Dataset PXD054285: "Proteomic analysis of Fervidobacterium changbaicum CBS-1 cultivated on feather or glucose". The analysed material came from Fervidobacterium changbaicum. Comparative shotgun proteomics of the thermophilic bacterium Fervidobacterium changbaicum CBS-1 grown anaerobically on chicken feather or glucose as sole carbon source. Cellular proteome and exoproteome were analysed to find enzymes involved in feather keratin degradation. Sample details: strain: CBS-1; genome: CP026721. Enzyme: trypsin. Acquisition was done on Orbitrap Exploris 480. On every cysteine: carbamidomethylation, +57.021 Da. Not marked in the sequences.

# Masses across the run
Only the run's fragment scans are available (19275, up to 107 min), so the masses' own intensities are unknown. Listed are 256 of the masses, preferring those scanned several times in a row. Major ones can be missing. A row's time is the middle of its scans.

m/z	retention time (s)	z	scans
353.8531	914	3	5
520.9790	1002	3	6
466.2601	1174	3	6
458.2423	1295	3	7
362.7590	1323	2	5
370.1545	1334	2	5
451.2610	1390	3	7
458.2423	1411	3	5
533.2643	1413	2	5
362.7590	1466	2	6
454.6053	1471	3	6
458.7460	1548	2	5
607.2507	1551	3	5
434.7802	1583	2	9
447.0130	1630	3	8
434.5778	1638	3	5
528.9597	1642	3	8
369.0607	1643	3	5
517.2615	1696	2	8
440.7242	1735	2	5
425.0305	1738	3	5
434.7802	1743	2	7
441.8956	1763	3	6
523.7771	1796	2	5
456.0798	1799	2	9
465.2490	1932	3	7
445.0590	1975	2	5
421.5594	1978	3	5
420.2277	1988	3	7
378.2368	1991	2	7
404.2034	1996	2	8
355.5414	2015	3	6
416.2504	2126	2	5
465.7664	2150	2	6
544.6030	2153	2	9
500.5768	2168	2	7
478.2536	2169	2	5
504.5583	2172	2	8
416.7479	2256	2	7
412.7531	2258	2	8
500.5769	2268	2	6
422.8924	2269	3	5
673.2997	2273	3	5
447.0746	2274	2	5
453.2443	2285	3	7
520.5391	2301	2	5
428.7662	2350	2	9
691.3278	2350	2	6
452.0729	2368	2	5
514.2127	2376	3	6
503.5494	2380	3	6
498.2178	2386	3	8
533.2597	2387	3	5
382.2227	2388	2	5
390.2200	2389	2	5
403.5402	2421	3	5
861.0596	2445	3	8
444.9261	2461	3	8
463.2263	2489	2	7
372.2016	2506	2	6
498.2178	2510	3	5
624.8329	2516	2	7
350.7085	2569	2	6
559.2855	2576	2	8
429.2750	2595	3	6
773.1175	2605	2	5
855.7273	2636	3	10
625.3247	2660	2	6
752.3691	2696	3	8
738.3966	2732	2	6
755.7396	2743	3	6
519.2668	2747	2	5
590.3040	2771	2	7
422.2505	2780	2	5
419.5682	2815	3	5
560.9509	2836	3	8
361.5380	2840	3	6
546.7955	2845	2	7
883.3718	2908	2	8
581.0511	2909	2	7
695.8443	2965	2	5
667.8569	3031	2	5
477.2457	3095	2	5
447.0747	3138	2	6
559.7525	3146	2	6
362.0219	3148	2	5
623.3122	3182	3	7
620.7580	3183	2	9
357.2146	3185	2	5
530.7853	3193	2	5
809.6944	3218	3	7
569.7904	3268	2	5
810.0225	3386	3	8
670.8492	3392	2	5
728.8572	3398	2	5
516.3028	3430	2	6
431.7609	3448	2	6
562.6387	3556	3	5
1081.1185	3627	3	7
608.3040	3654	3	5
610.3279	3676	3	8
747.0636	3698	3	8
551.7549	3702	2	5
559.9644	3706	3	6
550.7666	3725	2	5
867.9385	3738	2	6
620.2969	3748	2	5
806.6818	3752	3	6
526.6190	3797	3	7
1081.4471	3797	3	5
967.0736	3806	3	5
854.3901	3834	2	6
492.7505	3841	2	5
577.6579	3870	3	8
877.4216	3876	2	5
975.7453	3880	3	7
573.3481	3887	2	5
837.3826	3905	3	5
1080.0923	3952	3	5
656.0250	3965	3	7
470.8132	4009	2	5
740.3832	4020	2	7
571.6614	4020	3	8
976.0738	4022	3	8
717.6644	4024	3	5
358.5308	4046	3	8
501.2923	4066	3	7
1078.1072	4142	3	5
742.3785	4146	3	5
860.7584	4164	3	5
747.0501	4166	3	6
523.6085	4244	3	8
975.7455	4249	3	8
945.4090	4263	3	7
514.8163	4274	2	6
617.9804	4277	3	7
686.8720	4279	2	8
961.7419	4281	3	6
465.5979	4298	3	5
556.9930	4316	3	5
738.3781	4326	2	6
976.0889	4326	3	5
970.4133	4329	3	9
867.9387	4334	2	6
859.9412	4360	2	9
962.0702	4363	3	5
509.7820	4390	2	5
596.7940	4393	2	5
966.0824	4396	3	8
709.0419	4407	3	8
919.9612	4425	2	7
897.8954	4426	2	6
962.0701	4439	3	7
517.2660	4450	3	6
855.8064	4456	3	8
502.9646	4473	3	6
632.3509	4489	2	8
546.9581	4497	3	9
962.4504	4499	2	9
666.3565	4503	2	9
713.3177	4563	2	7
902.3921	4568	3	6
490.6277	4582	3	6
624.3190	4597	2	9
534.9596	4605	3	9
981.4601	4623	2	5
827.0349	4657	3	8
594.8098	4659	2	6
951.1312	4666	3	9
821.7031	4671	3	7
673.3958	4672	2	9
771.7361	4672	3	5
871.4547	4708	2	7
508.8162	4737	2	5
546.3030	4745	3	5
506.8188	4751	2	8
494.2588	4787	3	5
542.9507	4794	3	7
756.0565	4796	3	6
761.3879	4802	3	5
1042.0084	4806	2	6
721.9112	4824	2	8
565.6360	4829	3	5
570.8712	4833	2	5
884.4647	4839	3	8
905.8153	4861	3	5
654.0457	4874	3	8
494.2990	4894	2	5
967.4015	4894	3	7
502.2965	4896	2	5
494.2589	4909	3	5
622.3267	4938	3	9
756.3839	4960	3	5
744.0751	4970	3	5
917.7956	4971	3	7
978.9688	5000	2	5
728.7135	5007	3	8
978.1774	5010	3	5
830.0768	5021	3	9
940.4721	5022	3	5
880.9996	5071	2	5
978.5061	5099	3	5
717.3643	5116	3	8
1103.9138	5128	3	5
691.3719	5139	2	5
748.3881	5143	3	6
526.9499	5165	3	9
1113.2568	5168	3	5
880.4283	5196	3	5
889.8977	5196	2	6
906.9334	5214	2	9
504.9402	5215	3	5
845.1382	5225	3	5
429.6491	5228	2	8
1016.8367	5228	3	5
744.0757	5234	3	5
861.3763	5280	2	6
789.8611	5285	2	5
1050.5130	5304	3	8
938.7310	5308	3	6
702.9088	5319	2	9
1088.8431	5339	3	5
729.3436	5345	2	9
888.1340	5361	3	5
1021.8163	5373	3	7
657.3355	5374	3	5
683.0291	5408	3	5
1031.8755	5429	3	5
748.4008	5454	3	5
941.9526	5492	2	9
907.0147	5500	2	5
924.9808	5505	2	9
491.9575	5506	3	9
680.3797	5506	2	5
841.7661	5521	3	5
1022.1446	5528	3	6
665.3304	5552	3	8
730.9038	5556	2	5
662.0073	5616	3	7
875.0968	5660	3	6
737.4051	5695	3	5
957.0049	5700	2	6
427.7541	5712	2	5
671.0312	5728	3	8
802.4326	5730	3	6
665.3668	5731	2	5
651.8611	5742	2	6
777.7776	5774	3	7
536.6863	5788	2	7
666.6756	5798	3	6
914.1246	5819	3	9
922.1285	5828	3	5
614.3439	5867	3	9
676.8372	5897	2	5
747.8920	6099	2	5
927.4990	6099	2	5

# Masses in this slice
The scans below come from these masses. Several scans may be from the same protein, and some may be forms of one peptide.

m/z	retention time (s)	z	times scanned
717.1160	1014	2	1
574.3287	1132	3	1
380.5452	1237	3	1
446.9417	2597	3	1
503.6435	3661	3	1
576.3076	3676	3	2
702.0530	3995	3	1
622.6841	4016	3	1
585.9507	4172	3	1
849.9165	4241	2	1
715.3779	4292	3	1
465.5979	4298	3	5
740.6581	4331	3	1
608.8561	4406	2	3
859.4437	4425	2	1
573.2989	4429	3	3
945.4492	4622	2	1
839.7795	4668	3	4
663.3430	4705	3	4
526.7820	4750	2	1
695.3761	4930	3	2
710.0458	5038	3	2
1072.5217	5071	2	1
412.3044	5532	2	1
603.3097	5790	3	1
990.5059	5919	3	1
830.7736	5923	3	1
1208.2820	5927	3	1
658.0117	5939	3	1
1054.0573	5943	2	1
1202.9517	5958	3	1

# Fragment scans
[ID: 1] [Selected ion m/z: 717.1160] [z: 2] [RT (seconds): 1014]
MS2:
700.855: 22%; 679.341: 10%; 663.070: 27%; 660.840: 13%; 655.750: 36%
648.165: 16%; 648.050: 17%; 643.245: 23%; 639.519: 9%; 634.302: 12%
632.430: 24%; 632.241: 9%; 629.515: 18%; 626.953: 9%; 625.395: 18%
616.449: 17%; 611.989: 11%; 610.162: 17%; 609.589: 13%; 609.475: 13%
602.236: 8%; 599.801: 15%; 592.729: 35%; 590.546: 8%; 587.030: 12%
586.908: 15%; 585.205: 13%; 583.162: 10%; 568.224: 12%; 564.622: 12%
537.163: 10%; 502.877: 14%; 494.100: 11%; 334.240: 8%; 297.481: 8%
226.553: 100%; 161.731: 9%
Peptide candidates: no confident match

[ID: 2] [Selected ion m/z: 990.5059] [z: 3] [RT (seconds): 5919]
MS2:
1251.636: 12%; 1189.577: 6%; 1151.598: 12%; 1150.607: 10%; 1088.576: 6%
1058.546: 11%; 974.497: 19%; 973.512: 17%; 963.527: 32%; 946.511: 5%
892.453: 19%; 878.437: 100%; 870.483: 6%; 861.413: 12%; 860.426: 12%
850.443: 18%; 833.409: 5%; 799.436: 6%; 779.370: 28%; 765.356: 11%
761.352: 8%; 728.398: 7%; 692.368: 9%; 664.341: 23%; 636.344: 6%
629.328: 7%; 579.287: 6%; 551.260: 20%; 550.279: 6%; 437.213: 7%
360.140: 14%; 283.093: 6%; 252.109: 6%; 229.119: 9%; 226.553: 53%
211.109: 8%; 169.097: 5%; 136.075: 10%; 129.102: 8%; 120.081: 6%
Peptide candidates:
- FVVENTREIYPGLYVMGMAAVSVGGGPR | probable, 90%
Marked peaks: 629.328 y7+; 728.398 y8+; 799.436 y9+; 870.483 y10+; 1058.546 y12+; 1189.577 y13+; 1088.576 b9+; 1251.636 b10+; 120.081 imm F; 136.075 imm Y

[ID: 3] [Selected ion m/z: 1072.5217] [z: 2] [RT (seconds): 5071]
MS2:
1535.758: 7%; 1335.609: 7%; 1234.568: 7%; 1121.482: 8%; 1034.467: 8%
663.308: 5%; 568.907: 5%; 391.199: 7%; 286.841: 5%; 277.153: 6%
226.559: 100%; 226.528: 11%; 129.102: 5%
Peptide candidates:
- LYNFASLTLSADANNEMAAK | probable, 90%
Marked peaks: 663.308 y6+; 1034.467 y10+; 1121.482 y11+; 1234.568 y12+; 1335.609 y13+; 1535.758 y15+; 277.153 b2+; 391.199 b3+; 129.102 y1-H2O+

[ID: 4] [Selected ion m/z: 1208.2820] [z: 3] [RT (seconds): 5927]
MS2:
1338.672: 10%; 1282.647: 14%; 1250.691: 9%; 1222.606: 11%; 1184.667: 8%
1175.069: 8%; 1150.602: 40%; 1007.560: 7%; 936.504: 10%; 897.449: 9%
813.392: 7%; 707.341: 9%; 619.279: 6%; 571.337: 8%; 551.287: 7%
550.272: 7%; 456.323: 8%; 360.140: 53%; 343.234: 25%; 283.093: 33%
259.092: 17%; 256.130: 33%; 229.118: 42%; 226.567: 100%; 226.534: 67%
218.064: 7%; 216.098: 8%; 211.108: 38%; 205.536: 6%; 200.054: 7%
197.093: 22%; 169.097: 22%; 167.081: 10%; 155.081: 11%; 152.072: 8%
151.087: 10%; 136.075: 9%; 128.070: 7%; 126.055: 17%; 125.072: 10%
Peptide candidates:
- SQGYEGILVITISSAM(ox)SGTFNSATLAAHEVDIPVK | possible, 60%
Marked peaks: 343.234 y3+; 456.323 y4+; 571.337 y5+; 936.504 y8+; 1007.560 y9+; 1175.069 y23++; 1338.672 y26++; 216.098 b2+; 1222.606 y24-H2O++; 136.075 imm Y

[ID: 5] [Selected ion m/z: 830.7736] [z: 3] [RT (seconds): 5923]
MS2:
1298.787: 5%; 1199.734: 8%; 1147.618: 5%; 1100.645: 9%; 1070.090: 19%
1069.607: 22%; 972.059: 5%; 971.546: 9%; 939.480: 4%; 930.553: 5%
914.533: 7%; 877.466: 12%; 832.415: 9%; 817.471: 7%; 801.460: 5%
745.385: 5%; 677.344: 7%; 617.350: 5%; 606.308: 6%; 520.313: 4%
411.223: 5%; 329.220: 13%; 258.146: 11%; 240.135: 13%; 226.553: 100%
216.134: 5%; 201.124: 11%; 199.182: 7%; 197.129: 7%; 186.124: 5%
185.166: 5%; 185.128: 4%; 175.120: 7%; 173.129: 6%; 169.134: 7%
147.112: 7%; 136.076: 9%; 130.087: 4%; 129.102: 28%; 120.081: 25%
Peptide candidates:
- IKQIADDLGVTMSQLSIAWCLK | possible, 60%
Marked peaks: 147.112 y1+; 606.308 y4+; 677.344 y5+; 877.466 y7+; 129.102 y1-H2O+; 130.087 y1-NH3+

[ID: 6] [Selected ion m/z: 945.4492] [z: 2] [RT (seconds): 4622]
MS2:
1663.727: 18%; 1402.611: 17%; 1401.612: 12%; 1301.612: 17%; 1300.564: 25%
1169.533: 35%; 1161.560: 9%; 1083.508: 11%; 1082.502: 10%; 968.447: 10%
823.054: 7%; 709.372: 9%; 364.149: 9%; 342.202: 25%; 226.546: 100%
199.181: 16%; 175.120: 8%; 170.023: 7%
Peptide candidates:
- IIDFTMSNCVNSGIYR | confident, 99%
Marked peaks: 175.120 y1+; 709.372 y6+; 968.447 y8+; 1082.502 y9+; 1169.533 y10+; 1300.564 y11+; 1401.612 y12+; 1663.727 y14+; 342.202 b3+; 199.181 a2+; 364.149 internal-DFT; 1083.508 y9+ M+1; 1402.611 y12+ M+1

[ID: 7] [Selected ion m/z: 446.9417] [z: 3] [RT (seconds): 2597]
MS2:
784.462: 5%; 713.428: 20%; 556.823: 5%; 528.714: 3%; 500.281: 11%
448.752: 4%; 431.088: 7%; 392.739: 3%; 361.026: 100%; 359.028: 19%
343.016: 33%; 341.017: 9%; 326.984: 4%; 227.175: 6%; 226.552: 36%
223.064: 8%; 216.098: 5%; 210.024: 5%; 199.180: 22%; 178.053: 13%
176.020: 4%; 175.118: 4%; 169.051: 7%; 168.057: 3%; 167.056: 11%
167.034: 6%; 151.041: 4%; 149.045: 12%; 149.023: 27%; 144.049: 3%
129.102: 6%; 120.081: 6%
Peptide candidates:
- LLLSQAPIKAER | probable, 90%
Marked peaks: 175.118 y1+; 713.428 y6+; 784.462 y7+; 392.739 y7++; 500.281 y9++; 556.823 y10++; 227.175 b2+; 199.180 a2+

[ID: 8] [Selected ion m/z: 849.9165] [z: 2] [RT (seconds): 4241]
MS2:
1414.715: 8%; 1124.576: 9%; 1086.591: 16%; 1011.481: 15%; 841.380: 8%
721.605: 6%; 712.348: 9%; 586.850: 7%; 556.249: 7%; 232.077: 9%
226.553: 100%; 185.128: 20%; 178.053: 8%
Peptide candidates:
- ACTLELGIEYSEVSK | probable, 90%
Marked peaks: 712.348 y6+; 841.380 y7+; 1011.481 y9+; 1124.576 y10+; 232.077 b2+

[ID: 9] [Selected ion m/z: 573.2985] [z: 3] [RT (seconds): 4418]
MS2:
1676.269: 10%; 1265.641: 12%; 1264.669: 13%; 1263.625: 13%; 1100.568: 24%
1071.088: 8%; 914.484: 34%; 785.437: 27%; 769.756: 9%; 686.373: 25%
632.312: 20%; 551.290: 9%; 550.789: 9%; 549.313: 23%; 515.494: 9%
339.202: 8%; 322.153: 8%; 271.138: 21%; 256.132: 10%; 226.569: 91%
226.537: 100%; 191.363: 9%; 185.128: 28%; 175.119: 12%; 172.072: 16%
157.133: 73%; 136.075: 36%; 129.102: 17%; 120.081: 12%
Peptide candidates:
- ALNGVYWEVHGGFLR | confident, 99%
Marked peaks: 175.119 y1+; 549.313 y5+; 686.373 y6+; 785.437 y7+; 914.484 y8+; 1100.568 y9+; 550.789 y9++; 1263.625 y10+; 632.312 y10++; 185.128 b2+; 157.133 a2+; 172.072 internal-NG; 271.138 internal-NGV; 120.081 imm F; 136.075 imm Y; 551.290 y9++ M+1

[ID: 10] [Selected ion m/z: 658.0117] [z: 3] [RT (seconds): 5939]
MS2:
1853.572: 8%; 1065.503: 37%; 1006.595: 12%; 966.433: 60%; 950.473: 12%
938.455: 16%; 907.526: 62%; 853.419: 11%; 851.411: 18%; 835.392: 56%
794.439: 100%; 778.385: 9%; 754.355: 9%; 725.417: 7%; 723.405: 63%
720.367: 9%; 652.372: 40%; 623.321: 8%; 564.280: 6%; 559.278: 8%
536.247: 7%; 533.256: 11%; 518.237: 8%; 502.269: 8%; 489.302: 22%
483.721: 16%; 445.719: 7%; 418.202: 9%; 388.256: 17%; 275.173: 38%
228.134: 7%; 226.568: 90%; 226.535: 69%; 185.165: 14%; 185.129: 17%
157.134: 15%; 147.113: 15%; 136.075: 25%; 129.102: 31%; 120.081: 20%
Peptide candidates:
- DPHSVLEGMVIAAYTIGAK | confident, 99%
Marked peaks: 147.113 y1+; 275.173 y3+; 388.256 y4+; 489.302 y5+; 652.372 y6+; 723.405 y7+; 794.439 y8+; 907.526 y9+; 1006.595 y10+; 536.247 b5+; 835.392 b8+; 418.202 b8++; 966.433 b9+; 483.721 b9++; 1065.503 b10+; 533.256 b10++; 129.102 y1-H2O+; 518.237 b5-H2O+; 157.134 internal-IA-CO; 185.129 internal-IA; 136.075 imm Y

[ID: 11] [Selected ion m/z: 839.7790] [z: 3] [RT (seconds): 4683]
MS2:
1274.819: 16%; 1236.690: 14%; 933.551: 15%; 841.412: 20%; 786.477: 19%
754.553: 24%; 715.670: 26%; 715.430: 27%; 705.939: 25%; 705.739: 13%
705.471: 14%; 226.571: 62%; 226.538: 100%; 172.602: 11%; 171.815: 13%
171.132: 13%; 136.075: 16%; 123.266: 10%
Peptide candidates:
- TDGKFAQLGVTYTTTFAPVTVTAK | possible, 60%
Marked peaks: 715.430 y7+; 786.477 y8+; 933.551 y9+; 1236.690 y12+; 136.075 imm Y

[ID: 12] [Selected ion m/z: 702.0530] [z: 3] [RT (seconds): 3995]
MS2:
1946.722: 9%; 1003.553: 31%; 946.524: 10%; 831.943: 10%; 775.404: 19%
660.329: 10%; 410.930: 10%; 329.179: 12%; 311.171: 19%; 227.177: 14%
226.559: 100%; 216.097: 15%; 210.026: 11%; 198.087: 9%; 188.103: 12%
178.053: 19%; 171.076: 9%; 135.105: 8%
Peptide candidates:
- NTIIIMTSNIGGSDIVATRK | probable, 90%
Marked peaks: 946.524 y9+; 1003.553 y10+; 775.404 y15++; 831.943 y16++; 216.097 b2+; 329.179 b3+; 198.087 b2-H2O+; 311.171 b3-H2O+; 188.103 a2+

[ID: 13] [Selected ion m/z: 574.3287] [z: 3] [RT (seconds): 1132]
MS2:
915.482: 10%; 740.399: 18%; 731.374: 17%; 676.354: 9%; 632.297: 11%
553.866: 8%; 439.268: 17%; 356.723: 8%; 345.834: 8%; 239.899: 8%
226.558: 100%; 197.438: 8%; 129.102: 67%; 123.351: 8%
Peptide candidates:
- IKKGEIHAIVGENGAGK | probable, 90%
Marked peaks: 632.297 y7+; 731.374 y8+; 915.482 y10+; 676.354 y14++; 740.399 y15++; 439.268 b8++; 129.102 y1-H2O+

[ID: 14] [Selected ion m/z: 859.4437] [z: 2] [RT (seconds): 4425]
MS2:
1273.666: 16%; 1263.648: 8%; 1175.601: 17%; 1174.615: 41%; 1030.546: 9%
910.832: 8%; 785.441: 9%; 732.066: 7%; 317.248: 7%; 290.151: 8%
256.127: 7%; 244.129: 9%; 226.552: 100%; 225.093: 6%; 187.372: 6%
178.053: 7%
Peptide candidates:
- ALNGVYWEVHGGFLR | possible, 60%
Marked peaks: 785.441 y7+; 1263.648 y10+

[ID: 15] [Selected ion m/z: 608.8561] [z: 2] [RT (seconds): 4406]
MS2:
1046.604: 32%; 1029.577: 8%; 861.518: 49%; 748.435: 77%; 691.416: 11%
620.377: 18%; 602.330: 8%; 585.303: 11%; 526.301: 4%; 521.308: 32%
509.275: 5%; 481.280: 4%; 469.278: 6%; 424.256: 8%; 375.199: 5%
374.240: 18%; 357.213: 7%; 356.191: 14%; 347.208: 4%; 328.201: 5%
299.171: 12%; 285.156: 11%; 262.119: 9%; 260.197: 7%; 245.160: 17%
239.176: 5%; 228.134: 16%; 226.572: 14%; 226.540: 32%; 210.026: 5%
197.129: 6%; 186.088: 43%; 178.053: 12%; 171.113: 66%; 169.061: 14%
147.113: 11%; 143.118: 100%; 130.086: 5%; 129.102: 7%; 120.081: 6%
Peptide candidates:
- AVGQLGAVFNIK | confident, 99%
Marked peaks: 147.113 y1+; 260.197 y2+; 374.240 y3+; 521.308 y4+; 620.377 y5+; 691.416 y6+; 748.435 y7+; 861.518 y8+; 1046.604 y10+; 171.113 b2+; 228.134 b3+; 356.191 b4+; 469.278 b5+; 526.301 b6+; 129.102 y1-H2O+; 130.086 y1-NH3+; 357.213 y3-NH3+; 1029.577 y10-NH3+; 509.275 b6-NH3+; 143.118 a2+; 328.201 a4+; 186.088 internal-GQ; 262.119 internal-FN; 285.156 internal-VGQ; 299.171 internal-GQL; 120.081 imm F

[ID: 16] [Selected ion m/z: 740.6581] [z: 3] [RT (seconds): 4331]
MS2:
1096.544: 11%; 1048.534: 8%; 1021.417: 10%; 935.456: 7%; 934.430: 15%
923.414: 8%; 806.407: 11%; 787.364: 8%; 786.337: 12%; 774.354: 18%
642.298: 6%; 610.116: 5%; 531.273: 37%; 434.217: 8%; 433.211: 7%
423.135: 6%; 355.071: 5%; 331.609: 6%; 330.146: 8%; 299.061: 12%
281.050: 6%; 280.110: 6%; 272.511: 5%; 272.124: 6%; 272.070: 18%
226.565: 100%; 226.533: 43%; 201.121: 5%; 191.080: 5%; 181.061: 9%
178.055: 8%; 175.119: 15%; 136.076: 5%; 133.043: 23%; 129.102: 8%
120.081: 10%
Peptide candidates:
- (pyro)-QFAADMTAYMAIHGHSESNR | probable, 90%
Marked peaks: 175.119 y1+; 923.414 y8+; 787.364 y14++; 330.146 b3+; 120.081 imm F; 136.076 imm Y

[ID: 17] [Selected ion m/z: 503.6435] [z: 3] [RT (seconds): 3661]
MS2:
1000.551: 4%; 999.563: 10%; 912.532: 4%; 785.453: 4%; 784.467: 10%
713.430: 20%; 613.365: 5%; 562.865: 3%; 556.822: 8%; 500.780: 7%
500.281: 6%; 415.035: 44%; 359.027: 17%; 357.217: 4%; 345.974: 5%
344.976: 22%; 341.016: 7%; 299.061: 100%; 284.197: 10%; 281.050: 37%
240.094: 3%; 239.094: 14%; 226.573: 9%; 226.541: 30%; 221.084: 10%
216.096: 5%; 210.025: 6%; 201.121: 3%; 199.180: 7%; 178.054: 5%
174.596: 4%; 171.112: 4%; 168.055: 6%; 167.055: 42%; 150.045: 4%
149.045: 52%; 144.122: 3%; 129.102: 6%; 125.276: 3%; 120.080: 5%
Compared with scan 7, the neutral mass is about 170.11 Da heavier. The peaks in common include scan 7's y6+, y7+, y9++ and y10++.
Peptide candidates:
- LGLLLSQAPIKAER | probable, 90%
Marked peaks: 713.430 y6+; 357.217 y6++; 784.467 y7+; 912.532 y8+; 999.563 y9+; 500.281 y9++; 556.822 y10++; 613.365 y11++; 171.112 b2+; 284.197 b3+; 500.780 y9++ M+1

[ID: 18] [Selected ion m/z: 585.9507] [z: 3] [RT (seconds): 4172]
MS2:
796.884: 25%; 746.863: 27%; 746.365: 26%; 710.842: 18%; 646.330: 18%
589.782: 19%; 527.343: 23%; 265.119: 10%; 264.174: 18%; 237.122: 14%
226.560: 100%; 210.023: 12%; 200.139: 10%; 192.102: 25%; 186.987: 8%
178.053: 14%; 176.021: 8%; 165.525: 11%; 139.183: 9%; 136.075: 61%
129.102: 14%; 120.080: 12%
Peptide candidates:
- YTAELMEEFDVRPR | probable, 90%
Marked peaks: 527.343 y4+; 264.174 y4++; 589.782 y9++; 646.330 y10++; 710.842 y11++; 746.365 y12++; 796.884 y13++; 265.119 b2+; 237.122 a2+; 120.080 imm F; 136.075 imm Y; 746.863 y12++ M+1

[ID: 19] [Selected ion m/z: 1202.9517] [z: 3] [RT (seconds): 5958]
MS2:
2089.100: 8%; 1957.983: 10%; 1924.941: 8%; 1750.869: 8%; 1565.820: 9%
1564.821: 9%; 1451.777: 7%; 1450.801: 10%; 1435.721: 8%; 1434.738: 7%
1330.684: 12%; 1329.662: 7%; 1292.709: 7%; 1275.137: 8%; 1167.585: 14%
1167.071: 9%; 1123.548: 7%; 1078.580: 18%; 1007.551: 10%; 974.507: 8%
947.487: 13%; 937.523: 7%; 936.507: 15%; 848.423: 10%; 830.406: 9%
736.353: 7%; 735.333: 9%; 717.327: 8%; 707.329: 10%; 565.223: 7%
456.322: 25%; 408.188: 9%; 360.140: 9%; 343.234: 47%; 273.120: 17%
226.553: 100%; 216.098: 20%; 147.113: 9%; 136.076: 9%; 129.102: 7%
Peptide candidates:
- SQGYEGILVITISSAMSGTFNSATLAAHEVDIPVK | confident, 99%
Marked peaks: 147.113 y1+; 343.234 y3+; 456.322 y4+; 936.507 y8+; 1007.551 y9+; 1078.580 y10+; 1292.709 y12+; 1450.801 y14+; 1564.821 y15+; 1123.548 y22++; 1167.071 y23++; 1330.684 y26++; 216.098 b2+; 273.120 b3+; 565.223 b5+; 735.333 b7+; 848.423 b8+; 947.487 b9+; 129.102 y1-H2O+; 717.327 b7-H2O+; 830.406 b8-H2O+; 136.076 imm Y; 1565.820 y15+ M+1

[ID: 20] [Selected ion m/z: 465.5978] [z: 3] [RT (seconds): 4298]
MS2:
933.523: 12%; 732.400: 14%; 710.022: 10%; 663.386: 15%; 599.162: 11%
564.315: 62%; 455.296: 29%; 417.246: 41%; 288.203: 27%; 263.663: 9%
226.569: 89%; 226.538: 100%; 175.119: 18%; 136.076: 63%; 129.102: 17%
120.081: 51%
Peptide candidates:
- KVNIYNVFELR | confident, 99%
Marked peaks: 175.119 y1+; 288.203 y2+; 417.246 y3+; 564.315 y4+; 663.386 y5+; 455.296 b4+; 732.400 b6+; 120.081 imm F; 136.076 imm Y

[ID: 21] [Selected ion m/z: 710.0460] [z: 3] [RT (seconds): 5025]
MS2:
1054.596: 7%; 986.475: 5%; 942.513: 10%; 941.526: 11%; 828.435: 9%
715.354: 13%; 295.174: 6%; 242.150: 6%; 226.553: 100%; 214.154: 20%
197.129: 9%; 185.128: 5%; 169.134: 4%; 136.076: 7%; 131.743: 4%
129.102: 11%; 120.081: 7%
Peptide candidates:
- QIALNAGYDGAIIIHNVMSK | probable, 90%
Marked peaks: 715.354 y6+; 828.435 y7+; 941.526 y8+; 1054.596 y9+; 242.150 b2+; 129.102 y1-H2O+; 295.174 b3-H2O+; 986.475 b10-NH3+; 214.154 a2+; 136.076 imm Y

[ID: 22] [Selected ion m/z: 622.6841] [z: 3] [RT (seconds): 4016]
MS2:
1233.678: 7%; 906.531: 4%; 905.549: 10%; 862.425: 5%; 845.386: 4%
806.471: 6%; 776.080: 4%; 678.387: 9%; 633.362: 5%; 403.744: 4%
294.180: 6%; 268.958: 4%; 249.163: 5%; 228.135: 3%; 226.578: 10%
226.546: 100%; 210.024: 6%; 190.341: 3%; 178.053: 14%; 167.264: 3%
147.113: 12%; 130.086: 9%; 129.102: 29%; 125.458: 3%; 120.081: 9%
Peptide candidates:
- KDYIINDVVKGEVVFK | probable, 90%
Marked peaks: 147.113 y1+; 294.180 y2+; 678.387 y6+; 806.471 y7+; 403.744 y7++; 905.549 y8+; 1233.678 y11+; 633.362 b5+; 862.425 b7+; 129.102 y1-H2O+; 130.086 y1-NH3+; 120.081 imm F

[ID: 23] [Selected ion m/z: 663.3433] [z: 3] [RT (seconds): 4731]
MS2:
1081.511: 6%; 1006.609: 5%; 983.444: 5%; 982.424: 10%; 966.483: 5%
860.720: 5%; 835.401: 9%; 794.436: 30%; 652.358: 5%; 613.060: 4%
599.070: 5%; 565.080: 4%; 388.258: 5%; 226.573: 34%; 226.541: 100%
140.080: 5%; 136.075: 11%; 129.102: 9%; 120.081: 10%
Relative to scan 10, the neutral mass is about 15.99 Da heavier. The peaks in common include that scan's b8+, y4+, y6+, y8+ and y10+. Shifted by that mass: scan 10's b9+ to 982.424, b10+ to 1081.511.
Peptide candidates:
- DPHSVLEGM(ox)VIAAYTIGAK | probable, 90%
Marked peaks: 388.258 y4+; 652.358 y6+; 794.436 y8+; 1006.609 y10+; 835.401 b8+; 982.424 b9+; 1081.511 b10+; 129.102 y1-H2O+; 136.075 imm Y

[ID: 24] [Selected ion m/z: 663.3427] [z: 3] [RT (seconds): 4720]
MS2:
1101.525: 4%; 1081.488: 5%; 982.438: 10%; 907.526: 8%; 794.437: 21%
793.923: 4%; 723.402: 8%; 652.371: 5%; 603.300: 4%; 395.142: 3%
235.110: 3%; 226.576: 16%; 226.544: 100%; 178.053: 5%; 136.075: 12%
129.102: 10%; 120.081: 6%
The same precursor as scan 23 and at about the same time. The peaks in common include scan 23's b9+, b10+, y6+ and y8+.
Peptide candidates:
- DPHSVLEGM(ox)VIAAYTIGAK | probable, 90%
Marked peaks: 652.371 y6+; 723.402 y7+; 794.437 y8+; 907.526 y9+; 982.438 b9+; 1081.488 b10+; 129.102 y1-H2O+; 136.075 imm Y

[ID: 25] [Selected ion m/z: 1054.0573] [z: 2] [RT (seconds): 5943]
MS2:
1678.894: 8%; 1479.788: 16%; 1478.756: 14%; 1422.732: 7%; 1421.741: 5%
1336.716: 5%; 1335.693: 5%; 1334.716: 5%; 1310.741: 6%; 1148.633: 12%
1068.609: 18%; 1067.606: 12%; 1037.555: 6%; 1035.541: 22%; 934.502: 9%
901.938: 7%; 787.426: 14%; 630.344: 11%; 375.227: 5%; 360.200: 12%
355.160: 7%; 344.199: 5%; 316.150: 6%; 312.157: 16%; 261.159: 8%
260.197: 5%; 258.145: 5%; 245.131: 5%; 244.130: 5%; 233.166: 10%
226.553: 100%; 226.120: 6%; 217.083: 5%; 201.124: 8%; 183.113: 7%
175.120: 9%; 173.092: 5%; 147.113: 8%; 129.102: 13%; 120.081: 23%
Peptide candidates:
- ISEVSLGSWLTFGNQLDLK | confident, 99%
Marked peaks: 147.113 y1+; 260.197 y2+; 375.227 y3+; 787.426 y7+; 934.502 y8+; 1035.541 y9+; 1148.633 y10+; 1334.716 y11+; 1421.741 y12+; 1478.756 y13+; 1678.894 y15+; 201.124 b2+; 129.102 y1-H2O+; 183.113 b2-H2O+; 312.157 b3-H2O+; 258.145 internal-SLG; 316.150 internal-SEV; 120.081 imm F

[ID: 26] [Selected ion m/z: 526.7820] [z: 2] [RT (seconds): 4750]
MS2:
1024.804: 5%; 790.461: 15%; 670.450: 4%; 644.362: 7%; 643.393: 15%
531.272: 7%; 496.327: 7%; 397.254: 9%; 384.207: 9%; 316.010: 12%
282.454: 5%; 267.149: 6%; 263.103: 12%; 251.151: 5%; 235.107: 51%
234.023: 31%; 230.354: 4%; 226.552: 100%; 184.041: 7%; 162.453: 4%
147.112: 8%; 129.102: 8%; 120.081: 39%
Peptide candidates:
- DFFFVHIK | confident, 99%
Marked peaks: 147.112 y1+; 397.254 y3+; 496.327 y4+; 643.393 y5+; 790.461 y6+; 263.103 b2+; 129.102 y1-H2O+; 235.107 a2+; 251.151 internal-HI; 531.272 internal-FFVH; 120.081 imm F

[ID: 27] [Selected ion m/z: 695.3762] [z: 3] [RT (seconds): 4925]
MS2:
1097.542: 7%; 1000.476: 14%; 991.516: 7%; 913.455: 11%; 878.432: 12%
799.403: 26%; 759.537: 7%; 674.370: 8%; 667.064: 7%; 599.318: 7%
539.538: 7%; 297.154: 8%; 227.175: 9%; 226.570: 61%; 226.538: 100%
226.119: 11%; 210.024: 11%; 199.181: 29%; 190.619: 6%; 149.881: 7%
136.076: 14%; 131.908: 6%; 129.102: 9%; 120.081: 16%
Peptide candidates:
- LIATYLPQALSNPNDLNAR | possible, 60%
Marked peaks: 799.403 y7+; 913.455 y8+; 1000.476 y9+; 227.175 b2+; 199.181 a2+; 297.154 internal-PQA; 136.076 imm Y

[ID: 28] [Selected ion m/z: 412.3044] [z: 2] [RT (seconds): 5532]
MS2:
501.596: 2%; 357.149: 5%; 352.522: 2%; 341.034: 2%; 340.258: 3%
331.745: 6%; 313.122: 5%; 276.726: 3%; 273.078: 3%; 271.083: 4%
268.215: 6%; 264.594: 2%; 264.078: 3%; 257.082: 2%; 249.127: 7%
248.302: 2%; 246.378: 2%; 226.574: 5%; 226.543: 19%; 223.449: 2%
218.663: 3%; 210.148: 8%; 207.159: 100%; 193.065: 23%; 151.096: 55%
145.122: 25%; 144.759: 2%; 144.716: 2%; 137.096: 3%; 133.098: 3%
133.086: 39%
Peptide candidates: unknown

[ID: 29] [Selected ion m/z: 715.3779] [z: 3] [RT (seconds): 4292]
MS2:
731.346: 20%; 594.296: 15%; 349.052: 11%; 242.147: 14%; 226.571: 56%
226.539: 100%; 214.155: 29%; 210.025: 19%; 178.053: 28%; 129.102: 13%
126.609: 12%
Peptide candidates:
- QIALNAGYDGAIIIHNVM(ox)SK | possible, 60%
Marked peaks: 594.296 y5+; 731.346 y6+; 242.147 b2+; 129.102 y1-H2O+; 214.155 a2+

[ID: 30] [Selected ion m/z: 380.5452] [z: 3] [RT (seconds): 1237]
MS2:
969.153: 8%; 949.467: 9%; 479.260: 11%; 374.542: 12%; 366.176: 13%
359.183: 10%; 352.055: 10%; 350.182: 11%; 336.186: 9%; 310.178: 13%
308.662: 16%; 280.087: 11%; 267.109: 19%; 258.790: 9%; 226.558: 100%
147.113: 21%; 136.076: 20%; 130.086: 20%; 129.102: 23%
Peptide candidates:
- HEVIHTLYK | confident, 99%
Marked peaks: 147.113 y1+; 310.178 y2+; 267.109 b2+; 366.176 b3+; 479.260 b4+; 308.662 b5++; 359.183 b6++; 129.102 y1-H2O+; 130.086 y1-NH3+; 350.182 b6-H2O++; 374.542 precursor-H2O+++; 136.076 imm Y

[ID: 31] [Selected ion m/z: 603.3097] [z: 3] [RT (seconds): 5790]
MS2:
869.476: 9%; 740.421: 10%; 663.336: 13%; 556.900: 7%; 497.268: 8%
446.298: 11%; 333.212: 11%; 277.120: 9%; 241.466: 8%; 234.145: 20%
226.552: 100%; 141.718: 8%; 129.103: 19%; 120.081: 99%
Peptide candidates:
- KYEELFEEFFIVSK | probable, 90%
Marked peaks: 234.145 y2+; 333.212 y3+; 446.298 y4+; 869.476 y7+; 663.336 b5+; 129.103 y1-H2O+; 277.120 internal-FE; 120.081 imm F

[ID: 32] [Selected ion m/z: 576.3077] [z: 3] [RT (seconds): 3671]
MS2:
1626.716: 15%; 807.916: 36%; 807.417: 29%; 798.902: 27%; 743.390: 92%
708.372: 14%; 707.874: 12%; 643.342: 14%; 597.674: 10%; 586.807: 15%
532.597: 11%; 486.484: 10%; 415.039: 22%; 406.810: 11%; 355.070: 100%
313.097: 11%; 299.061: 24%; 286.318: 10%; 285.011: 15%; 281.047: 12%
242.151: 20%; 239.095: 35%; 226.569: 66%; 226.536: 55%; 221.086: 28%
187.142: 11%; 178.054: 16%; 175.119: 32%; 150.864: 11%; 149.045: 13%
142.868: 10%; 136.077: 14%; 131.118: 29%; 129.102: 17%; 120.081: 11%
Peptide candidates: none found

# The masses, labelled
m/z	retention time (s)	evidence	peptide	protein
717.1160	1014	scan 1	unknown	-
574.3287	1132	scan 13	IKKGEIHAIVGENGAGK	ABC transporter ATP-binding protein (A0ABX5QUR3)
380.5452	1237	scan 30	HEVIHTLYK	-
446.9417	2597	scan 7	LLLSQAPIKAER	Alcohol dehydrogenase (A0ABX5QSG0)
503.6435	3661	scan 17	LGLLLSQAPIKAER	Alcohol dehydrogenase (A0ABX5QSG0)
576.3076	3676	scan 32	unknown	-
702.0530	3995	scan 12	NTIIIMTSNIGGSDIVATRK	-
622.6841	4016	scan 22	KDYIINDVVKGEVVFK	-
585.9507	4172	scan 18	YTAELMEEFDVRPR	ABC transporter ATP-binding protein (A0ABX5QUR3)
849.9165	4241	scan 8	ACTLELGIEYSEVSK	-
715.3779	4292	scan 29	QIALNAGYDGAIIIHNVM(ox)SK (uncertain)	-
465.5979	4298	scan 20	KVNIYNVFELR	Alcohol dehydrogenase (A0ABX5QSG0)
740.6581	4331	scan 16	(pyro)-QFAADMTAYMAIHGHSESNR	-
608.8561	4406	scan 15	AVGQLGAVFNIK	-
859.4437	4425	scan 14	ALNGVYWEVHGGFLR (uncertain)	dnaN, if the peptide is right
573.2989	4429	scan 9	ALNGVYWEVHGGFLR	dnaN
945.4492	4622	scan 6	IIDFTMSNCVNSGIYR	-
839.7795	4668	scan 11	TDGKFAQLGVTYTTTFAPVTVTAK (uncertain)	-
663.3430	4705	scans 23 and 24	DPHSVLEGM(ox)VIAAYTIGAK	-
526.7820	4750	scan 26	DFFFVHIK	-
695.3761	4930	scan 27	LIATYLPQALSNPNDLNAR (uncertain)	Alcohol dehydrogenase (A0ABX5QSG0), if the peptide is right
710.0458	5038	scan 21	QIALNAGYDGAIIIHNVMSK	-
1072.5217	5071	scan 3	LYNFASLTLSADANNEMAAK	-
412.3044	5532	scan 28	unknown	-
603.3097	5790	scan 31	KYEELFEEFFIVSK	-
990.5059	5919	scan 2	FVVENTREIYPGLYVMGMAAVSVGGGPR	-
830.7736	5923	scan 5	IKQIADDLGVTMSQLSIAWCLK (uncertain)	-
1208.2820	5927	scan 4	SQGYEGILVITISSAM(ox)SGTFNSATLAAHEVDIPVK (uncertain)	-
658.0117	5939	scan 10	DPHSVLEGMVIAAYTIGAK	-
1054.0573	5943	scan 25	ISEVSLGSWLTFGNQLDLK	-
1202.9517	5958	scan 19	SQGYEGILVITISSAMSGTFNSATLAAHEVDIPVK	-

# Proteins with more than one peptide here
- Scans 7, 17 and 20: 3 peptides of Alcohol dehydrogenase (CBS1_06315, A0ABX5QSG0). These scans cover residues 5-15 and 375-388 of its 402 residues. Scan 27 may belong here too.
- Scans 13 and 18: 2 peptides of ABC transporter ATP-binding protein (CBS1_08010, A0ABX5QUR3). These scans cover residues 21-37 and 374-387 of its 504 residues.